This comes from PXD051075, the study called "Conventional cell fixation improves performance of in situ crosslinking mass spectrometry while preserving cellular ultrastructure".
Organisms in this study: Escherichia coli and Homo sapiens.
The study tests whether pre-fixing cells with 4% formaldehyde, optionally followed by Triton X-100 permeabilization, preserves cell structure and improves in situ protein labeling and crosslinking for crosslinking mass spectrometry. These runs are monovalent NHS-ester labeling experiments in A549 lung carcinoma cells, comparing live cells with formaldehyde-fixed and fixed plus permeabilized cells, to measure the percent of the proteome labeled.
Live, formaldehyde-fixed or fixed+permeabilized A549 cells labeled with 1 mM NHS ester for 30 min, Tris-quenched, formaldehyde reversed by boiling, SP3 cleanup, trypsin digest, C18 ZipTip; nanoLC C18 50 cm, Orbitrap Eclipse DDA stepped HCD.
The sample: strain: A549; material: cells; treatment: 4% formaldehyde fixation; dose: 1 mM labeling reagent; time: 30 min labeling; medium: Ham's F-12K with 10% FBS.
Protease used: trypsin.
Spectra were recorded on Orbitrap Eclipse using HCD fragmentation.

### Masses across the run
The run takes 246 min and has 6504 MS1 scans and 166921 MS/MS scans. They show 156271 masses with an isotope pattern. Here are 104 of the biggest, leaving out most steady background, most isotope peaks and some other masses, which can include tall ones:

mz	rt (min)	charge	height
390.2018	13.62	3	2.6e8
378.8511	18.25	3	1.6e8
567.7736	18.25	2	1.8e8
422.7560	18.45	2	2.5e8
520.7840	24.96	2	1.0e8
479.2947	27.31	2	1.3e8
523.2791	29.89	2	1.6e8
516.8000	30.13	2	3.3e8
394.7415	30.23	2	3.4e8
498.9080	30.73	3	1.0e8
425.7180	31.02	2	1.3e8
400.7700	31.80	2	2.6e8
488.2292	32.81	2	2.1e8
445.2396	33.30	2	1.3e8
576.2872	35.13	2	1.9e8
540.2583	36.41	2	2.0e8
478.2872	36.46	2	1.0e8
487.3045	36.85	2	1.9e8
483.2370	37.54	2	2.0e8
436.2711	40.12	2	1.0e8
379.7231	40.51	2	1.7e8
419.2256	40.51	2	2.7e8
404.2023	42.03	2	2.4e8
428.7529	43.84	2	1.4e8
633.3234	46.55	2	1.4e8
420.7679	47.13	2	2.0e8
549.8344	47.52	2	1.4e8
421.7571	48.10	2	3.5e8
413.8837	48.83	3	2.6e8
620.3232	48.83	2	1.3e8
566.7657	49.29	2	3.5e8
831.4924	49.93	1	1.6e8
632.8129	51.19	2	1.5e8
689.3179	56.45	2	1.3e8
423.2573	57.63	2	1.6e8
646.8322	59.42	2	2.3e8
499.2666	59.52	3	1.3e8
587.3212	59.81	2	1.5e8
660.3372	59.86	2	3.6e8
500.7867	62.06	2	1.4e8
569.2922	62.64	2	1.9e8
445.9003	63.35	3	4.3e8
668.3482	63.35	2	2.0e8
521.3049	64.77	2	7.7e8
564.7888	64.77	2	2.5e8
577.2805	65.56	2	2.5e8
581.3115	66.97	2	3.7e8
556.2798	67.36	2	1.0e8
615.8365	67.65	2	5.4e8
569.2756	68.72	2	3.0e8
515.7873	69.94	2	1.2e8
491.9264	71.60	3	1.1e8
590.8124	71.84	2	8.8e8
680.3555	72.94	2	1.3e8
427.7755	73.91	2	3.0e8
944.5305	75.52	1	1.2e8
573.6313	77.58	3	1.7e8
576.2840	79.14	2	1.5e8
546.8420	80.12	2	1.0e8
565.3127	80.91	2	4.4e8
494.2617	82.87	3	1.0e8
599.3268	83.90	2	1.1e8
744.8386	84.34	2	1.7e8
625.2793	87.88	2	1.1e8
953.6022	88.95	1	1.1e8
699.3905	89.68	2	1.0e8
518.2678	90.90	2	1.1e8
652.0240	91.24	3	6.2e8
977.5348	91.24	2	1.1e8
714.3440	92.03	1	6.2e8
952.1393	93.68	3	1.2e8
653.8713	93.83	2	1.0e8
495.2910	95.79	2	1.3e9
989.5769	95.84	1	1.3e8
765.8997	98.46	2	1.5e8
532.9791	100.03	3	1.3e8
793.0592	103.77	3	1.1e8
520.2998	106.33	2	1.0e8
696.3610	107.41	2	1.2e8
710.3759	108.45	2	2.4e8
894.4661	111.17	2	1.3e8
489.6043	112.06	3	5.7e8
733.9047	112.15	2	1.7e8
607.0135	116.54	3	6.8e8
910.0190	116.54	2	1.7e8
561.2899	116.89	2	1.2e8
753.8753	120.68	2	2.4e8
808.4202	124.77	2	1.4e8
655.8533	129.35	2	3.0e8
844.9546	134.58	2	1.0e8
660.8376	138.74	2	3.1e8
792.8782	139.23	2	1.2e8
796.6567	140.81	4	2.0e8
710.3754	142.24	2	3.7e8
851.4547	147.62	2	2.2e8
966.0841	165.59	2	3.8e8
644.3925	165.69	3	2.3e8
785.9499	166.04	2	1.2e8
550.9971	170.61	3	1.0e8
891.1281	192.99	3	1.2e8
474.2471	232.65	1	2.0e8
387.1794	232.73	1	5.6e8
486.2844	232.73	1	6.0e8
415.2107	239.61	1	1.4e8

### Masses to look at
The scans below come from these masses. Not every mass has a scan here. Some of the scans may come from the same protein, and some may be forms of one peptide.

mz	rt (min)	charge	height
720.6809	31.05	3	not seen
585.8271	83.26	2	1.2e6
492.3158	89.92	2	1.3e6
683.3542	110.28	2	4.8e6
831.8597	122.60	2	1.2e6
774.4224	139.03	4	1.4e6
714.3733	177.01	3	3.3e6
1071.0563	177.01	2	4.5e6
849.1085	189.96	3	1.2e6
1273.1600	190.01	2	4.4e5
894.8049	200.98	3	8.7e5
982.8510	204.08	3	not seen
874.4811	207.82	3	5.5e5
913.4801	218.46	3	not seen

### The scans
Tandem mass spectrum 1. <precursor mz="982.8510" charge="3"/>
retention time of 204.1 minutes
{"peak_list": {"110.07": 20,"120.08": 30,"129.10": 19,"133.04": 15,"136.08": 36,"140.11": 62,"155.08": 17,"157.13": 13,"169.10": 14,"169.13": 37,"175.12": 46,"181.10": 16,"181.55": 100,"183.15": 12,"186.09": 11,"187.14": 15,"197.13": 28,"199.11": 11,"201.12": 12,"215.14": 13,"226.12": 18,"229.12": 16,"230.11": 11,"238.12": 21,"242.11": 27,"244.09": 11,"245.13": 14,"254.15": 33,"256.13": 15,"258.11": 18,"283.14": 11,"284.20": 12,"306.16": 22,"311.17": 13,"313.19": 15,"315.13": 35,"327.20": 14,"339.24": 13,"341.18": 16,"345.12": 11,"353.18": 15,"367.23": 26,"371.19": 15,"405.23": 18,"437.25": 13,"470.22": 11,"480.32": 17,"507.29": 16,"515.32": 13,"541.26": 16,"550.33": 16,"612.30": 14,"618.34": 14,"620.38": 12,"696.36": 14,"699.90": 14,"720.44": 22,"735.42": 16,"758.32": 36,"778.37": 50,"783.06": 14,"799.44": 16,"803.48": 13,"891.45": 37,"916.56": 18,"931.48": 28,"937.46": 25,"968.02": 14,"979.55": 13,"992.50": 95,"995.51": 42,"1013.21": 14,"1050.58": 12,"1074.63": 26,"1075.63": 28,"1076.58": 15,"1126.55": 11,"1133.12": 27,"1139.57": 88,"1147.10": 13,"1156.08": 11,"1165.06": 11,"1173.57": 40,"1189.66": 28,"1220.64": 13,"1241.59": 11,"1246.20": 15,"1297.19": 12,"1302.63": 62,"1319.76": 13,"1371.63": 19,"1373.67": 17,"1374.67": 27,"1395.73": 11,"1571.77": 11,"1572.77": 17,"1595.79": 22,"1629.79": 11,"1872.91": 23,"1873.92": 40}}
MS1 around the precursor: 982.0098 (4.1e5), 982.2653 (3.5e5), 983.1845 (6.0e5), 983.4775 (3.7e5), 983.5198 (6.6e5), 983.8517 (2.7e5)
Ions assigned:
mz,ion
175.12,y1 +R
306.16,y2 +M
405.23,y3 +V
618.34,y5 +NV
778.37,y6 +C[+57.0215]
891.45,y7 +L
992.50,y8 +T
1139.57,y9 +F
1302.63,y10 +Y
1373.67,y11 +A
1571.77,y13 +PT
1872.91,y16 +PFG
256.13,b3 +GTP
1074.63,b11
238.12,b3-H2O
507.29,b6-H2O
620.38,b7-H2O
254.15,int. PVG
284.20,int. GLI
313.19,int. NVV
367.23,int. PVGL
437.25,int. IVSH
480.32,int. PVGLI
110.07,Imm-H
120.08,Imm-F
133.04,Imm-C(cam)
136.08,Imm-Y
1075.63,b11+i
1374.67,y11+i
1572.77,y13+i
1873.92,y16+i
Sequence: GTPVGLIVSHLPFGPTAYFTLC[+57.0215]NVVMR
Confidence in the match: 0.99
Source protein: U3 small nucleolar ribonucleoprotein protein IMP4 (IMP4, Q96G21)

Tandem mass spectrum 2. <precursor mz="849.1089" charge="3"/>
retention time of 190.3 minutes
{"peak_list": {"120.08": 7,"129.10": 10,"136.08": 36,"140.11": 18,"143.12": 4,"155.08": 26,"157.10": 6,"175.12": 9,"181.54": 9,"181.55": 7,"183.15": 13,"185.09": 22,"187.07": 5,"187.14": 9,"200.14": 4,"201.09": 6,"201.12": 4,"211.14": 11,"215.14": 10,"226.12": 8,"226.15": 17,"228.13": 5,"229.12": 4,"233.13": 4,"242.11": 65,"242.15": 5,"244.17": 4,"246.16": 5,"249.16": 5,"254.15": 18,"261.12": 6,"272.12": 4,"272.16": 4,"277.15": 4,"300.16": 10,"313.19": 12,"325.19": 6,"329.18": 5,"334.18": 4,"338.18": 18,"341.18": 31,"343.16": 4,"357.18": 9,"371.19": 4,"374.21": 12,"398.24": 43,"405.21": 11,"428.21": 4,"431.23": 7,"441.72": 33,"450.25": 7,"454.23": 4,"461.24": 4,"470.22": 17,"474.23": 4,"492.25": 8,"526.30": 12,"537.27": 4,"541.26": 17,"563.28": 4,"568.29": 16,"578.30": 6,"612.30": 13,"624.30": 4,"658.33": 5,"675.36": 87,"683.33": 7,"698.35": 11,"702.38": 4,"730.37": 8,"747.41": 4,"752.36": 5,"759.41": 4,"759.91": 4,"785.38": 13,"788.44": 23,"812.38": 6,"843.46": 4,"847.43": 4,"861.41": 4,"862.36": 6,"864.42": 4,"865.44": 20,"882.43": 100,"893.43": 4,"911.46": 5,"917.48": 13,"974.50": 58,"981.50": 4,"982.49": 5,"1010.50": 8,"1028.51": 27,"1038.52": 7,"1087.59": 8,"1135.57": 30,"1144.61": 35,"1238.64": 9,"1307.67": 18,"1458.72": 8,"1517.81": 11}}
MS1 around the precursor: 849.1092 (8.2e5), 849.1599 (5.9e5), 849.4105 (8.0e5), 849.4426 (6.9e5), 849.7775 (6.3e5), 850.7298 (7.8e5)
Ions assigned:
mz,ion
175.12,y1 +R
246.16,y2 +A
450.25,y4 +GF
578.30,y5 +Q
675.36,y6 +P
338.18,y6(2+)
788.44,y7 +L
917.48,y8 +E
974.50,y9 +G
1087.59,y10 +L
1144.61,y11 +G
1307.67,y12 +Y
1517.81,y14 +PL
759.41,y14(2+)
405.21,b3 +YGK[+56.0262]
492.25,b4 +S
752.36,b6 +PY
865.44,b7 +L
1028.51,b8 +Y
563.28,b9(2+) +P
1238.64,b10 +L
1458.72,b12 +YG
658.33,y6-NH3
474.23,b4-H2O
847.43,b7-H2O
1010.50,b8-H2O
228.13,int. GLG
300.16,int. LGE
329.18,int. GK[+56.0262]S
334.18,int. LYG
357.18,int. GLGE
374.21,int. PYL
431.23,int. PLYG
461.24,int. SPYL
537.27,int. PYLY
747.41,int. PYLYPL
120.08,Imm-F
136.08,Imm-Y
759.91,y14(2+)+i
Sequence: YGK[+56.0262]SPYLYPLYGLGELPQGFAR
Confidence in the match: 0.85
Lower-ranked matches: something else (prob. 0.15)
Source protein: Rab GDP dissociation inhibitor beta (GDI2, P50395) (or a close relative)

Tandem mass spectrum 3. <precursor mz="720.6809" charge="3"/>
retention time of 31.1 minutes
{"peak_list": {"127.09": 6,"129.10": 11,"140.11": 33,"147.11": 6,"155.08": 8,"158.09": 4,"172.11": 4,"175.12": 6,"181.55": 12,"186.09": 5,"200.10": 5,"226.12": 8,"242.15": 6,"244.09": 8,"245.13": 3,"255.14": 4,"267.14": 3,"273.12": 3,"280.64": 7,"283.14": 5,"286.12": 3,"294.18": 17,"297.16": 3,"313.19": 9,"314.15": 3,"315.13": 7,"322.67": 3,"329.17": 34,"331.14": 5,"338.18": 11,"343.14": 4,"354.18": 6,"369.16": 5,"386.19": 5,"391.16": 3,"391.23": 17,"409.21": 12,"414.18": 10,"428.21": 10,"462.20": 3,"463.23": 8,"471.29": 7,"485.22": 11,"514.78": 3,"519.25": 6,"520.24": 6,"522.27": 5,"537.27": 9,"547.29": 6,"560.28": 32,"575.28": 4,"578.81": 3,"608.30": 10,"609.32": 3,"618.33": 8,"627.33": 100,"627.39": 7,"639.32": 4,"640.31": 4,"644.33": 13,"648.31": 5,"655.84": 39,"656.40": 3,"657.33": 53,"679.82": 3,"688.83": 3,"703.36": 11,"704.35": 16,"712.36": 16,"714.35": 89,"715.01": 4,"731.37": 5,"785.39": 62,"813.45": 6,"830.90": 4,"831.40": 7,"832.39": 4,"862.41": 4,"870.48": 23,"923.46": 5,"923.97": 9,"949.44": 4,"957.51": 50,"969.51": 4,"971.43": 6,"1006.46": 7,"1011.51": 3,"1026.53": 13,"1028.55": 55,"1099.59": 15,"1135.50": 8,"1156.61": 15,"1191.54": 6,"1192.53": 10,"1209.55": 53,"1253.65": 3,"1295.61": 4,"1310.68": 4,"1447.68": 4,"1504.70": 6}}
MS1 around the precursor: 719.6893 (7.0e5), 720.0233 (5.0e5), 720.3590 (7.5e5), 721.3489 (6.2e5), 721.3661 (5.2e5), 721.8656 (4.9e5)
Ions assigned: no assignments
Sequence: not identified
Seems to contain ions of: MGPGAASGGERPNLK, 2+, precursor 721.36. Ions: y1 147.11, b3 286.12, b4 343.14, b5 414.18, y4 471.29, b6 485.22, y5 627.39, y7 813.45, y8 870.48, y9 957.51, b11 971.43, y10 1028.55, y11 1099.59, y12 1156.61, y13 1253.65, y14 1310.68

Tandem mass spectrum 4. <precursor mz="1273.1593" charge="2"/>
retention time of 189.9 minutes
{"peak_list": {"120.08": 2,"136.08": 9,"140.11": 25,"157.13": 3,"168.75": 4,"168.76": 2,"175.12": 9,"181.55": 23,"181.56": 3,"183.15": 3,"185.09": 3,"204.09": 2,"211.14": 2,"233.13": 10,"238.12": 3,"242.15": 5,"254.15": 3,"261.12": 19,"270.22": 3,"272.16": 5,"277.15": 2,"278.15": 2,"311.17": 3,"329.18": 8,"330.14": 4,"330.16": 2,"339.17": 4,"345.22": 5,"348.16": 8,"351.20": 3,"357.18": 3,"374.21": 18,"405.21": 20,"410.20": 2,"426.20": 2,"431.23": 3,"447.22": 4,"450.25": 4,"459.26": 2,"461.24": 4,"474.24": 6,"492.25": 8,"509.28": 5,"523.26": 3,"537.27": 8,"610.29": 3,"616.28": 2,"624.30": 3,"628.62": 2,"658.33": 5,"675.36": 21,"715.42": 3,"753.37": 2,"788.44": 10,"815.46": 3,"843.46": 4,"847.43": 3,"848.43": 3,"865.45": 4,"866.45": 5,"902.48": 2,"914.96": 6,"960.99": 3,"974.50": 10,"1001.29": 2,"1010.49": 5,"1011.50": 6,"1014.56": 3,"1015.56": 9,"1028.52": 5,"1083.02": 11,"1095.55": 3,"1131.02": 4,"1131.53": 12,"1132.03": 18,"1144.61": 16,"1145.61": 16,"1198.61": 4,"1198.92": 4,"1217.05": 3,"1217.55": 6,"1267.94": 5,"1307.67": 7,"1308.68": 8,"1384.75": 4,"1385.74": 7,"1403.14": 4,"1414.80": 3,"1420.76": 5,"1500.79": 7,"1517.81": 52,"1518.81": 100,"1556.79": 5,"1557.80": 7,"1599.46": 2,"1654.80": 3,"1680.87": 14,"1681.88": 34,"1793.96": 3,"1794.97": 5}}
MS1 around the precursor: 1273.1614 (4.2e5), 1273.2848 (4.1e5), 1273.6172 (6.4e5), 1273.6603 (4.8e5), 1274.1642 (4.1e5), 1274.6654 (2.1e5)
The same neutral mass as scan 2, at another charge and at about the same time. Shared peaks include scan 2's y1, y4, y6, y7, y9, y11, y12 and y14.
Ions assigned:
mz,ion
175.12,y1 +R
450.25,y4 +GFA
675.36,y6 +PQ
788.44,y7 +L
974.50,y9 +GE
1144.61,y11 +GL
1307.67,y12 +Y
1420.76,y13 +L
1517.81,y14 +P
1680.87,y15 +Y
1793.96,y16 +L
405.21,b3 +YGK[+56.0262]
492.25,b4 +S
865.45,b7 +PYL
1028.52,b8 +Y
658.33,y6-NH3
1500.79,y14-NH3
474.24,b4-H2O
847.43,b7-H2O
848.43,b7-NH3
1010.49,b8-H2O
311.17,int. GK[+56.0262]S-H2O
329.18,int. GK[+56.0262]S
330.14,int. SPY-H2O
348.16,int. SPY
357.18,int. GLGE
374.21,int. PYL
431.23,int. PLYG
461.24,int. SPYL
537.27,int. PYLY
120.08,Imm-F
136.08,Imm-Y
1011.50,b8-H2O+i
1145.61,y11+i
1308.68,y12+i
1794.97,y16+i
Sequence: YGK[+56.0262]SPYLYPLYGLGELPQGFAR
Confidence in the match: 0.90
Source protein: Rab GDP dissociation inhibitor beta (GDI2, P50395) (or a close relative)

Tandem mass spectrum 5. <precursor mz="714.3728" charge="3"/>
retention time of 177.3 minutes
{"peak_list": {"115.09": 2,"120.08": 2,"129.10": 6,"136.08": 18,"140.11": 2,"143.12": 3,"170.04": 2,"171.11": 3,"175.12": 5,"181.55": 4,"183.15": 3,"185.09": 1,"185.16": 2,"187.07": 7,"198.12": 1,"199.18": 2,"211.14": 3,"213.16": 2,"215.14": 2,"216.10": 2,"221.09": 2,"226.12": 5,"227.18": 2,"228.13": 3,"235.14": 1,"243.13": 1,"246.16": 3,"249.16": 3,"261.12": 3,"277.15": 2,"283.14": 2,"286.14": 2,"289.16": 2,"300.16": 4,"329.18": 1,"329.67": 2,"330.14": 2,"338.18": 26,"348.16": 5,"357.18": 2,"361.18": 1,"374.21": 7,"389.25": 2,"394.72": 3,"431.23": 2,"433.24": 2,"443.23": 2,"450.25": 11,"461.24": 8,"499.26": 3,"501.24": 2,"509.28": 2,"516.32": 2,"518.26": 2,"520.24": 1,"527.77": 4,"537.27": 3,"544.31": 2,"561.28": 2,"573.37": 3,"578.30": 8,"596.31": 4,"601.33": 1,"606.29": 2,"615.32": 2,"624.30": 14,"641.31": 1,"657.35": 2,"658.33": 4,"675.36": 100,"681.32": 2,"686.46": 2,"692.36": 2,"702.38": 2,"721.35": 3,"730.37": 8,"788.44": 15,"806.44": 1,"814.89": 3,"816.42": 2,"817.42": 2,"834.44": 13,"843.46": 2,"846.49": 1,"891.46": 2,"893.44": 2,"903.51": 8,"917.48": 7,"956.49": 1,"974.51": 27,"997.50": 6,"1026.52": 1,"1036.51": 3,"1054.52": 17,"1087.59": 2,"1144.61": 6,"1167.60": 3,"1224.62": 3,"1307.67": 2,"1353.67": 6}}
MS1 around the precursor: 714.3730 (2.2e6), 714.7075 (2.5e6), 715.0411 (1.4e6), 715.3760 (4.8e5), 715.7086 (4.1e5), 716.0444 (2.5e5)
Compared with scan 4, the neutral mass is about 404.21 Da lighter. Shared peaks include that scan's y1, y4, y6, y7, y9, y11 and y12. Shifted by that mass: that scan's b7 to 461.24 (b4 here), b8 to 624.30 (b5 here).
Ions assigned:
mz,ion
175.12,y1 +R
246.16,y2 +A
450.25,y4 +GF
578.30,y5 +Q
675.36,y6 +P
338.18,y6(2+)
788.44,y7 +L
394.72,y7(2+)
917.48,y8 +E
974.51,y9 +G
1087.59,y10 +L
1144.61,y11 +G
1307.67,y12 +Y
185.09,b2 +SP
348.16,b3 +Y
461.24,b4 +L
624.30,b5 +Y
721.35,b6 +P
834.44,b7 +L
997.50,b8 +Y
1054.52,b9 +G
1167.60,b10 +L
1224.62,b11 +G
1353.67,b12 +E
561.28,y5-NH3
658.33,y6-NH3
329.67,y6-NH3(2+)
956.49,y9-H2O
330.14,b3-H2O
443.23,b4-H2O
606.29,b5-H2O
816.42,b7-H2O
1036.51,b9-H2O
433.24,a4
596.31,a5
806.44,a7
1026.52,a9
143.12,int. GL-CO
171.11,int. GL
183.15,int. PL-CO
187.07,int. GE
198.12,int. PQ-CO
211.14,int. PL
215.14,int. EL-CO
221.09,int. YG
226.12,int. PQ
228.13,int. GLG
243.13,int. EL
249.16,int. YL-CO
261.12,int. PY
277.15,int. YL
283.14,int. PQG
300.16,int. LGE
357.18,int. GLGE
374.21,int. PYL
431.23,int. PLYG
501.24,int. PQGFA
537.27,int. PYLY
544.31,int. PLYGL
601.33,int. PLYGLG
120.08,Imm-F
136.08,Imm-Y
Sequence: SPYLYPLYGLGELPQGFAR
Confidence in the match: 0.99
Source protein: Rab GDP dissociation inhibitor beta (GDI2, P50395) (or a close relative)

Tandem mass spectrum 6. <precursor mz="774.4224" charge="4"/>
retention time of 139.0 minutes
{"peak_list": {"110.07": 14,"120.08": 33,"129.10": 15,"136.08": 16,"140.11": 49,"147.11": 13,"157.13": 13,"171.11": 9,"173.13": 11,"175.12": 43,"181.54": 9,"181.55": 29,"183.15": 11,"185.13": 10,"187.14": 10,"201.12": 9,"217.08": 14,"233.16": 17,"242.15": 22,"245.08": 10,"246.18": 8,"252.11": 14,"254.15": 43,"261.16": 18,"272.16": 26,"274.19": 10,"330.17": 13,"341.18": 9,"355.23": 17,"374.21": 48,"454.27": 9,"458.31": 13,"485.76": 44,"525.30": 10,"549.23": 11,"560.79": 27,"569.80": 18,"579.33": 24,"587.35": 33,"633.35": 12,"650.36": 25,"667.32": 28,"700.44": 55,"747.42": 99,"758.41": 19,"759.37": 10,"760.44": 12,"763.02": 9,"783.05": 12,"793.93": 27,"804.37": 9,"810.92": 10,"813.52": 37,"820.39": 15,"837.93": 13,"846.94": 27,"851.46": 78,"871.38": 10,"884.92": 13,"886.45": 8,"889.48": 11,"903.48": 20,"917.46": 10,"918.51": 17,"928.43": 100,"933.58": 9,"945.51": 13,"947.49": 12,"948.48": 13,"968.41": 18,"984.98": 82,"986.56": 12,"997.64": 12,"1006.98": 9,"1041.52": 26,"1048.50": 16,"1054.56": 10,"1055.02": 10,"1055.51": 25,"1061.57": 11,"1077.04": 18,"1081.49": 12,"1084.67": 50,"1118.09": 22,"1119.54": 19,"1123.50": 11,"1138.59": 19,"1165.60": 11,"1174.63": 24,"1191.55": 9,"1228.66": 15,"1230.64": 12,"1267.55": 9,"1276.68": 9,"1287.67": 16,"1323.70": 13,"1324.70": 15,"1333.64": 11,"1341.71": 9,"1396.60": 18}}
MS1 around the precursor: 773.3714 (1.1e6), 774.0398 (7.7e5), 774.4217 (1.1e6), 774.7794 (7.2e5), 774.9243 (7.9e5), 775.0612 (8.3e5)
Ions assigned:
mz,ion
175.12,y1 +R
579.33,y5
650.36,y6 +A
747.42,y7 +P
374.21,y7(2+)
1230.64,y12
1287.67,y13 +G
1054.56,y20(2+)
1276.68,y24(2+)
851.46,y24(3+)
272.16,b3 +ASL
1118.09,b22(2+)
1174.63,b23(2+) +L
254.15,b3-H2O
525.30,b6-H2O
242.15,int. GAL
330.17,int. SEL
355.23,int. VAK[+56.0262]
110.07,Imm-H
136.08,Imm-Y
Sequence: ASLASLPPLHVAK[+56.0262]LSHEGPGSELPAGALYR
Confidence in the match: 0.30
Lower-ranked matches: something else (prob. 0.70)
Source protein: Dynactin subunit 1 (DCTN1, Q14203), if the peptide is right

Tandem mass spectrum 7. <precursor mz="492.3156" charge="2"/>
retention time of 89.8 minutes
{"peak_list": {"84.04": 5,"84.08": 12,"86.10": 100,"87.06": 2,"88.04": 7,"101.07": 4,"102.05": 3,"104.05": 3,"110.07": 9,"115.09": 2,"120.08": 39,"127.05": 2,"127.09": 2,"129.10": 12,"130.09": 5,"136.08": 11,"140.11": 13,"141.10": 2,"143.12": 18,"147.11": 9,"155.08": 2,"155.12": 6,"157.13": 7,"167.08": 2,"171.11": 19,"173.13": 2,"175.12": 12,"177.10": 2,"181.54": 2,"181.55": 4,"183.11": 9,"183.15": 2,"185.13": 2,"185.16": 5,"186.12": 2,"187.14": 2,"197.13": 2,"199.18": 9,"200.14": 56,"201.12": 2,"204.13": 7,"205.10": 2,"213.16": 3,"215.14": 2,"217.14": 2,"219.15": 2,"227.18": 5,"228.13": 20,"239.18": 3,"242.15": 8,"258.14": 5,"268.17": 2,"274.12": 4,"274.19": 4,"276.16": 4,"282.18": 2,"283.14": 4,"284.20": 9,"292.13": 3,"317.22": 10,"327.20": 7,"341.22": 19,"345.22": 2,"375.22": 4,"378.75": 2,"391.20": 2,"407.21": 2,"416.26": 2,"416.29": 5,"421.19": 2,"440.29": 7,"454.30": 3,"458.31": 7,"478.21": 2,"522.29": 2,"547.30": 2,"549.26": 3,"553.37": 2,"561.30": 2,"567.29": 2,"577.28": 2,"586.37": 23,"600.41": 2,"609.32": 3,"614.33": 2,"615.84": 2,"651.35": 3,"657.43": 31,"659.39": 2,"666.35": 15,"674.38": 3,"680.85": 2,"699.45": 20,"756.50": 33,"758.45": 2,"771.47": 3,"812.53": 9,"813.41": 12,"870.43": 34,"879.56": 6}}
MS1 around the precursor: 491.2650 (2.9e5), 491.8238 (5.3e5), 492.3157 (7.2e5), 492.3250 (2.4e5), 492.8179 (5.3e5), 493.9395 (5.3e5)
Ions assigned:
mz,ion
147.11,y1 +K
204.13,y2 +G
317.22,y3 +I
416.29,y4 +V
600.41,y5 +K[+56.0262]
657.43,y6 +G
756.50,y7 +V
378.75,y7(2+)
228.13,b2 +NL
327.20,b3 +V
129.10,y1-H2O
130.09,y1-NH3
186.12,y2-H2O
87.06,a1
200.14,a2
341.22,int. VGK[+56.0262]
440.29,int. VGK[+56.0262]V
454.30,int. LVGK[+56.0262]
84.08,Imm-K-NH3
86.10,Imm-L/I
Sequence: NLVGK[+56.0262]VIGK
Confidence in the match: 0.90
Source protein: RNA-binding protein FXR2 (FXR2, P51116) (or a close relative)

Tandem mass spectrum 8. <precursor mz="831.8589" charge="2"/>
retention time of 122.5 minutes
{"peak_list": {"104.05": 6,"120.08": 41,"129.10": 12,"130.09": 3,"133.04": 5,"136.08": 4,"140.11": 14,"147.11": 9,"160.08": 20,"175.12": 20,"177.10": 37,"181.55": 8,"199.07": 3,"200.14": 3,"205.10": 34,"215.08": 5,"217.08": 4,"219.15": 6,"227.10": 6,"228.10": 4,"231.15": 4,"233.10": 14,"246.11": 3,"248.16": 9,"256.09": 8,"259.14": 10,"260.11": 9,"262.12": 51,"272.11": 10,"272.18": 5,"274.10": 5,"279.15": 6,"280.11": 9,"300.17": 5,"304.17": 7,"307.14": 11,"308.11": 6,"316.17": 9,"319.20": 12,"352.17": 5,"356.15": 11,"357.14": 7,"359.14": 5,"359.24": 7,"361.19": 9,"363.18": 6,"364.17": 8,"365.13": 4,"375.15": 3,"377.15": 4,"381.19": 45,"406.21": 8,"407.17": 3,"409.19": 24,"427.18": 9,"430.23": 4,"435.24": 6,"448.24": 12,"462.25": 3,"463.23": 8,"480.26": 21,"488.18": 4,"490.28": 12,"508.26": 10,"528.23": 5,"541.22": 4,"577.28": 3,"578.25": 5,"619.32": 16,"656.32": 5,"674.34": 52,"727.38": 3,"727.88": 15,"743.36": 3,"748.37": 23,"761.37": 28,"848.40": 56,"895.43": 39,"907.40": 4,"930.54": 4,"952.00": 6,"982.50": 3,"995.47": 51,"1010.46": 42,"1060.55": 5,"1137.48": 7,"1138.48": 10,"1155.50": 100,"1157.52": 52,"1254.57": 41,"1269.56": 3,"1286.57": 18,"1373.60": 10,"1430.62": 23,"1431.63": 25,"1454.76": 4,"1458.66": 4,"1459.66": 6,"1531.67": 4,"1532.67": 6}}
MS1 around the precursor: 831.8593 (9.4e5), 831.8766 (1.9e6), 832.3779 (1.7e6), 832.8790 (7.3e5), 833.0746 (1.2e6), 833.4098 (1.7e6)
Ions assigned:
mz,ion
175.12,y1 +R
359.24,y2 +K[+56.0262]
490.28,y3 +M
619.32,y4 +E
748.37,y5 +E
895.43,y6 +F
1010.46,y7 +D
1157.52,y8 +F
1286.57,y9 +E
1373.60,y10 +S
1430.62,y11 +G
1531.67,y12 +T
233.10,b2 +MT
377.15,b4 +GS
215.08,b2-H2O
272.11,b3-H2O
359.14,b4-H2O
488.18,b5-H2O
205.10,a2
262.12,a3
228.10,int. TGS-H2O
246.11,int. TGS
256.09,int. GSE-H2O
274.10,int. GSE
375.15,int. TGSE
104.05,Imm-M
120.08,Imm-F
1431.63,y11+i
1532.67,y12+i
Sequence: MTGSEFDFEEMK[+56.0262]R
Confidence in the match: 0.90
Source protein: Rab GDP dissociation inhibitor beta (GDI2, P50395)

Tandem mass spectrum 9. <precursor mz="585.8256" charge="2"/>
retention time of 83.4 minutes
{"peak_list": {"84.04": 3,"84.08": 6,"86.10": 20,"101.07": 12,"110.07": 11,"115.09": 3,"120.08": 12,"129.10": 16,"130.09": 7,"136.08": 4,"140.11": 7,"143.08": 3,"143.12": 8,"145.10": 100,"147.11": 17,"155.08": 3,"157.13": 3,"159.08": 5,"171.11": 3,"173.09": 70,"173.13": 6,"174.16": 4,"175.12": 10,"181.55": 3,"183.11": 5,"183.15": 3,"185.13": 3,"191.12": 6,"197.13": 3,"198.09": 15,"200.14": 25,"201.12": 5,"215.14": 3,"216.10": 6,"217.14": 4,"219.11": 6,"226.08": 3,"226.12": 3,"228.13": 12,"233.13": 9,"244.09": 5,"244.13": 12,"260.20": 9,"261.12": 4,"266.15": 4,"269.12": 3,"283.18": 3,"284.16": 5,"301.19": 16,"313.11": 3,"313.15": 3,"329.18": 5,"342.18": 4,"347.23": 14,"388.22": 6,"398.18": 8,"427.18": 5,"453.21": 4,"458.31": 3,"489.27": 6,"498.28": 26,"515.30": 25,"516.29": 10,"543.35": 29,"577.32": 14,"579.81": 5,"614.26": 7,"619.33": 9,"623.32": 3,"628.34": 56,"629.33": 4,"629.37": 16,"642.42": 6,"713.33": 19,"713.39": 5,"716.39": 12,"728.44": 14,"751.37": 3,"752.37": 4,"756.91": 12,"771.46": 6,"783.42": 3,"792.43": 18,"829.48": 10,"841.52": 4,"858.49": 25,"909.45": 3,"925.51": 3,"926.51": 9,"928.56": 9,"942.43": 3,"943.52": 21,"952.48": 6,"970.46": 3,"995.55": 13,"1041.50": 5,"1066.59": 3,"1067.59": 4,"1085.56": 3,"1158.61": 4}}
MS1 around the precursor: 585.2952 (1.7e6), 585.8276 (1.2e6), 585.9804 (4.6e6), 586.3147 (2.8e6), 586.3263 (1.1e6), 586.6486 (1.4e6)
Ions assigned:
mz,ion
175.12,y1 +R
458.31,y3 +K[+56.0262]V
716.39,y5 +EE
829.48,y6 +L
943.52,y7 +N
228.13,b2 +NL
342.18,b3 +N
925.51,y7-H2O
200.14,a2
577.32,precursor-NH3(2+)
84.04,Imm-E-H2O
86.10,Imm-L/I
Sequence: NLNLEEK[+56.0262]VR
Confidence in the match: 0.40
Lower-ranked matches: something else (prob. 0.60)
Source protein: Dynactin subunit 1 (DCTN1, Q14203), if the peptide is right

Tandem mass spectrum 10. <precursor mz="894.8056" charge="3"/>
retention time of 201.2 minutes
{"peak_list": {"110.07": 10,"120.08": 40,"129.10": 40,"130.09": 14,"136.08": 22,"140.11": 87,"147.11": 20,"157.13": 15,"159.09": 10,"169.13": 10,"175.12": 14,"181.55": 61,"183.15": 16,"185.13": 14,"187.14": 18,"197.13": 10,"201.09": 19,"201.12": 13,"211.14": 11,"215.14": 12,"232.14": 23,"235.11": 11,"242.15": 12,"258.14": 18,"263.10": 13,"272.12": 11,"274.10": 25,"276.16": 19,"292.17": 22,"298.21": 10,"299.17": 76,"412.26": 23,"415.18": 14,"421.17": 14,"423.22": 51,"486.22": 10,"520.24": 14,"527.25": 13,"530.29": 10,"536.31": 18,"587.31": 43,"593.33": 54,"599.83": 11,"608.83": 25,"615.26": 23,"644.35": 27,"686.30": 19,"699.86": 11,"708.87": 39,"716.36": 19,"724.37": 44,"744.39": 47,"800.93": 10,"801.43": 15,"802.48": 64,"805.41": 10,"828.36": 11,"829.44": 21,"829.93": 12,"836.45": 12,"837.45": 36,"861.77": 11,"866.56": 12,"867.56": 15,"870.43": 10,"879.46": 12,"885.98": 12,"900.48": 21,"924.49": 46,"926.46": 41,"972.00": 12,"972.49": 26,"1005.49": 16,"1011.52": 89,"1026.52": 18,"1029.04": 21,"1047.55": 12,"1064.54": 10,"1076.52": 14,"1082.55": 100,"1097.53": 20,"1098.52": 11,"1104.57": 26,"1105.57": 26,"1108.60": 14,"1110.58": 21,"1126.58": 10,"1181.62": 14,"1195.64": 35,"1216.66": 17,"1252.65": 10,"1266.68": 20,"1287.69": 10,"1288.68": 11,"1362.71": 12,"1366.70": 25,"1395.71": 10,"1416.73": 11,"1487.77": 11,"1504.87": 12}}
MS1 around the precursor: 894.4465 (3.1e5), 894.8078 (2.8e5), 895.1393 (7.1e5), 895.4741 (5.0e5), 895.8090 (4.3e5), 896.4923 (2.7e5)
Ions assigned:
mz,ion
147.11,y1 +K
276.16,y2 +E
423.22,y3 +F
536.31,y4 +L
593.33,y5 +G
724.37,y6 +M
837.45,y7 +L
924.49,y8 +S
1011.52,y9 +S
1082.55,y10 +A
1195.64,y11 +L
1266.68,y12 +A
1395.71,y13 +E
299.17,b3 +GGK[+56.0262]
412.26,b4 +I
802.48,b7 +YKV
1216.66,b11
608.83,b11(2+)
1287.69,b12 +A
644.35,b12(2+)
1416.73,b13 +E
708.87,b13(2+)
1487.77,b14 +A
744.39,b14(2+)
800.93,b15(2+) +L
836.45,b16(2+) +A
129.10,y1-H2O
130.09,y1-NH3
258.14,y2-H2O
1064.54,y10-H2O
599.83,b11-H2O(2+)
699.86,b13-H2O(2+)
157.13,int. AL-CO
169.13,int. VP-CO
185.13,int. AL
197.13,int. VP
201.09,int. EA
201.12,int. SL
242.15,int. GK[+56.0262]
272.12,int. AEA
292.17,int. YK
298.21,int. K[+56.0262]I
415.18,int. PSTE
486.22,int. PSTEA
615.26,int. PSTEAE
120.08,Imm-F
136.08,Imm-Y
801.43,b15(2+)+i
1288.68,b12+i
Sequence: GGK[+56.0262]IYKVPSTEAEALASSLMGLFEK
Confidence in the match: 0.80
Lower-ranked matches: something else (prob. 0.20)
Source protein: Rab GDP dissociation inhibitor beta (GDI2, P50395), if the peptide is right

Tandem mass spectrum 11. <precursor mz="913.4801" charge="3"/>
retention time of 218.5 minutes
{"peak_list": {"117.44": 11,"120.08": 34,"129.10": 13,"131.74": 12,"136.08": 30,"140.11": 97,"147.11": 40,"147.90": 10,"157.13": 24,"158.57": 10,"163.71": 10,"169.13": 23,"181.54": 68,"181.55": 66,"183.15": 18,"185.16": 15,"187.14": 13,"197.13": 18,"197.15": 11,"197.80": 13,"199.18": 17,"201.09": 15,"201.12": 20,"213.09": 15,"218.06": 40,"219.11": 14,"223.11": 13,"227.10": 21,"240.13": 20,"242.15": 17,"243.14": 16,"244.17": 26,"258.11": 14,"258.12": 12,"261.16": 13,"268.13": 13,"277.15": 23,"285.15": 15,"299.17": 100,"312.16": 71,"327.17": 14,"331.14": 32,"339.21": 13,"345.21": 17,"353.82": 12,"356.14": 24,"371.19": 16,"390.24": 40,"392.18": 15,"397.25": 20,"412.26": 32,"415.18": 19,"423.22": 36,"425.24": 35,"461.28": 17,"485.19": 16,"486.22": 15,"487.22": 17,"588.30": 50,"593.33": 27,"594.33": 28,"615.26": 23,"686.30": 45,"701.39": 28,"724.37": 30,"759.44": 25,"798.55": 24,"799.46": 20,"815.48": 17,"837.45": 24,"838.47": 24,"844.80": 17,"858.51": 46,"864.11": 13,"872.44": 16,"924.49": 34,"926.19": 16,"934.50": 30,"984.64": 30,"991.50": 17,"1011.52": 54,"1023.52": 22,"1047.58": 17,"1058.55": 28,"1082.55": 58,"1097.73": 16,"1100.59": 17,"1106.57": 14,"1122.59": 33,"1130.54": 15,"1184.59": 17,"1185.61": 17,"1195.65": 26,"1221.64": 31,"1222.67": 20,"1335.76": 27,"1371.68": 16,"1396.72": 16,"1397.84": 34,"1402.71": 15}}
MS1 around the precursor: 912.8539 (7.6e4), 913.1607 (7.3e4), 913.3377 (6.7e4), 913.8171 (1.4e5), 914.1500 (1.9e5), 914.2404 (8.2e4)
Ions assigned:
mz,ion
147.11,y1 +K
423.22,y3 +FE
593.33,y5 +GL
724.37,y6 +M
837.45,y7 +L
924.49,y8 +S
1011.52,y9 +S
1082.55,y10 +A
1195.65,y11 +L
299.17,b3 +GGK[+56.0262]
412.26,b4 +I
759.44,b6 +YK[+56.0262]
858.51,b7 +V
129.10,y1-H2O
415.18,int. PSTE
461.28,int. K[+56.0262]IY
486.22,int. PSTEA
615.26,int. PSTEAE
120.08,Imm-F
136.08,Imm-Y
Sequence: GGK[+56.0262]IYK[+56.0262]VPSTEAEALASSLMGLFEK
Confidence in the match: 0.90
Source protein: Rab GDP dissociation inhibitor beta (GDI2, P50395)

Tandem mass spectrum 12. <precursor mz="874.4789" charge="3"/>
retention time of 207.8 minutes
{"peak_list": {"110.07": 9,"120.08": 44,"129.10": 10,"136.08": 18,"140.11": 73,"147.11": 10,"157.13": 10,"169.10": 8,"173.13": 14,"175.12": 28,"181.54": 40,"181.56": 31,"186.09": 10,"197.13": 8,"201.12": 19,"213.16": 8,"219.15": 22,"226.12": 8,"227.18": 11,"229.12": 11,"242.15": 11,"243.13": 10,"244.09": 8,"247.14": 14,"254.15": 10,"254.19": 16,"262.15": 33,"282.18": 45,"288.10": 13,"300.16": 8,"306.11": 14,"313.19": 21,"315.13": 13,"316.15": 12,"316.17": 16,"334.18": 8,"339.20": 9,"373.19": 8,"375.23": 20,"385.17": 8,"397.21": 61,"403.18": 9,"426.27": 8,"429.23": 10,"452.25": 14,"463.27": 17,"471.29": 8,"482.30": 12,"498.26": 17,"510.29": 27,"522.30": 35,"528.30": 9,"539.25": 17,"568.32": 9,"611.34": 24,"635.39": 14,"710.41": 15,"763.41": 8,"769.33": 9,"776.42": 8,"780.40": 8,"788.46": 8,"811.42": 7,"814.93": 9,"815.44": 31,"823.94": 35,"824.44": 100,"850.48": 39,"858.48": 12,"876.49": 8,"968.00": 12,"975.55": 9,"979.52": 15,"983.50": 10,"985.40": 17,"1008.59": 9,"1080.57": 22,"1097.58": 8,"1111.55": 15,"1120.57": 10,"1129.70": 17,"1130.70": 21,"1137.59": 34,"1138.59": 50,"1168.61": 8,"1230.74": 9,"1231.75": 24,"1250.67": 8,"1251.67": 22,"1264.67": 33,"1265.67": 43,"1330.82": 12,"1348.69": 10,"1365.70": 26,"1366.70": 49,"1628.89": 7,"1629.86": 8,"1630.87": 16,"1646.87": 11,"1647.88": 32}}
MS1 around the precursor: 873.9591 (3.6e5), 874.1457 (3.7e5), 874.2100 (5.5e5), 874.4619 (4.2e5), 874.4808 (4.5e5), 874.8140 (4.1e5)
Ions assigned:
mz,ion
175.12,y1 +R
262.15,y2 +S
375.23,y3 +I
522.30,y4 +F
635.39,y5 +I
850.48,y7 +SQ
979.52,y8 +E
1080.57,y9 +T
1137.59,y10 +G
1250.67,y11 +L
1365.70,y12 +D
1646.87,y14 +PK[+56.0262]
823.94,y14(2+)
247.14,b2 +FV
334.18,b3 +S
1629.86,y14-NH3
814.93,y14-H2O(2+)
316.17,b3-H2O
219.15,a2
316.15,int. ISD
397.21,int. PK[+56.0262]D
403.18,int. SISD
429.23,int. ISDL
510.29,int. PK[+56.0262]DL
120.08,Imm-F
815.44,y14-H2O(2+)+i
824.44,y14(2+)+i
1138.59,y10+i
1251.67,y11+i
1366.70,y12+i
1630.87,y14-NH3+i
1647.88,y14+i
Sequence: FVSISDLLVPK[+56.0262]DLGTESQIFISR at M+1
Confidence in the match: 0.90
Source protein: Rab GDP dissociation inhibitor beta (GDI2, P50395)

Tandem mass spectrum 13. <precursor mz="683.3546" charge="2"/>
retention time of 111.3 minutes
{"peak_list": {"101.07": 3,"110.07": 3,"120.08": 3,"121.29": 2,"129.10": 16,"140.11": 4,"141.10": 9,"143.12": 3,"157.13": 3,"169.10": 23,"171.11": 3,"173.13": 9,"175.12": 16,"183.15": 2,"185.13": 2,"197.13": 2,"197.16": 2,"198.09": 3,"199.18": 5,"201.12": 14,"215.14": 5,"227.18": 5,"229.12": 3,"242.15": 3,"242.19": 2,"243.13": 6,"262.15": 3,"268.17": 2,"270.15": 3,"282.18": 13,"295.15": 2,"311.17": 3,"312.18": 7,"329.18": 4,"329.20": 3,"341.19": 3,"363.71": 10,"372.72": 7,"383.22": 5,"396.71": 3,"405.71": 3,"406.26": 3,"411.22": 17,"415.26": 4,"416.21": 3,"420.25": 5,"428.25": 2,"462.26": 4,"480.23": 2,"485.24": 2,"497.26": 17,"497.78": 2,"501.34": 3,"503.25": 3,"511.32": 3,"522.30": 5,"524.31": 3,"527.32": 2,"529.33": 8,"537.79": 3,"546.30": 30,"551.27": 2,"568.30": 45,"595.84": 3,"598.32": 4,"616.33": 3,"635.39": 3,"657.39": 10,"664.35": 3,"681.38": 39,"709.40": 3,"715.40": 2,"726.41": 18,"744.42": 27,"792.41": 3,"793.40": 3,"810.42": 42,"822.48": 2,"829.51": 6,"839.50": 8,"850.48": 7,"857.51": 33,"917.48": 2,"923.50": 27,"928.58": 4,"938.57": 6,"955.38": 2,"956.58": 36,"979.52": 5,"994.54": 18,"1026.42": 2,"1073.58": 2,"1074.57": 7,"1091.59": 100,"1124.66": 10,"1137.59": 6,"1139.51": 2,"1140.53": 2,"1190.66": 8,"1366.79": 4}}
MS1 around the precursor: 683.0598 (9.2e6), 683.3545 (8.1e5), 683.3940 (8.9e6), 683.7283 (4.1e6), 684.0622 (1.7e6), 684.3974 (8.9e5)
Ions assigned:
mz,ion
175.12,y1 +R
262.15,y2 +S
522.30,y4 +FI
635.39,y5 +I
850.48,y7 +SQ
979.52,y8 +E
1137.59,y10 +GT
229.12,b2 +DL
201.12,a2
101.07,Imm-Q
120.08,Imm-F
Sequence: DLGTESQIFISR
Confidence in the match: 0.90
Source protein: Rab GDP dissociation inhibitor beta (GDI2, P50395)
Probable second peptide in the scan: KISSIQSIVPALEIANAHR, 3+, precursor 683.06. Ions: b2 242.19, y2 312.18, y3 383.22, y4 497.26, b5 529.33, y5 568.30, b6 657.39, y6 681.38, b7 744.42, y7 810.42, b8 857.51, y8 923.50, b9 956.58, y9 994.54, y10 1091.59, b11 1124.66, y11 1190.66, b13 1366.79

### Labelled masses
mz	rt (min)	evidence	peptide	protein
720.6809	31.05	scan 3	unknown	-
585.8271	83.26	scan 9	NLNLEEK[+56.0262]VR (only a guess)	DCTN1, if the peptide is right
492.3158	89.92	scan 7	NLVGK[+56.0262]VIGK	FXR2 (or a close relative)
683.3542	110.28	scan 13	DLGTESQIFISR	GDI2
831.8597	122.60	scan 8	MTGSEFDFEEMK[+56.0262]R	GDI2
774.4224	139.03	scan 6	ASLASLPPLHVAK[+56.0262]LSHEGPGSELPAGALYR (only a guess)	DCTN1, if the peptide is right
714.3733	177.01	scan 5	SPYLYPLYGLGELPQGFAR	GDI2 (or a close relative)
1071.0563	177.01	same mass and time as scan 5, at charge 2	SPYLYPLYGLGELPQGFAR	GDI2 (or a close relative)
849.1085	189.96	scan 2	YGK[+56.0262]SPYLYPLYGLGELPQGFAR	GDI2 (or a close relative)
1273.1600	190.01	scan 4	YGK[+56.0262]SPYLYPLYGLGELPQGFAR	GDI2 (or a close relative)
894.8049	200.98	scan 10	GGK[+56.0262]IYKVPSTEAEALASSLMGLFEK (uncertain)	GDI2, if the peptide is right
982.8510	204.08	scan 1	GTPVGLIVSHLPFGPTAYFTLC[+57.0215]NVVMR	IMP4
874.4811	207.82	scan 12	FVSISDLLVPK[+56.0262]DLGTESQIFISR at M+1	GDI2
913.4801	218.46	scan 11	GGK[+56.0262]IYK[+56.0262]VPSTEAEALASSLMGLFEK	GDI2

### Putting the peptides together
- Scans 2, 4, 5, 8, 11, 12 and 13: 6 peptides of Rab GDP dissociation inhibitor beta (GDI2, P50395). These scans cover residues 113-137, 219-240, 380-402 and 424-436 of its 445 residues. 2 of the peptides could also come from a close relative. Scan 10 may belong here too.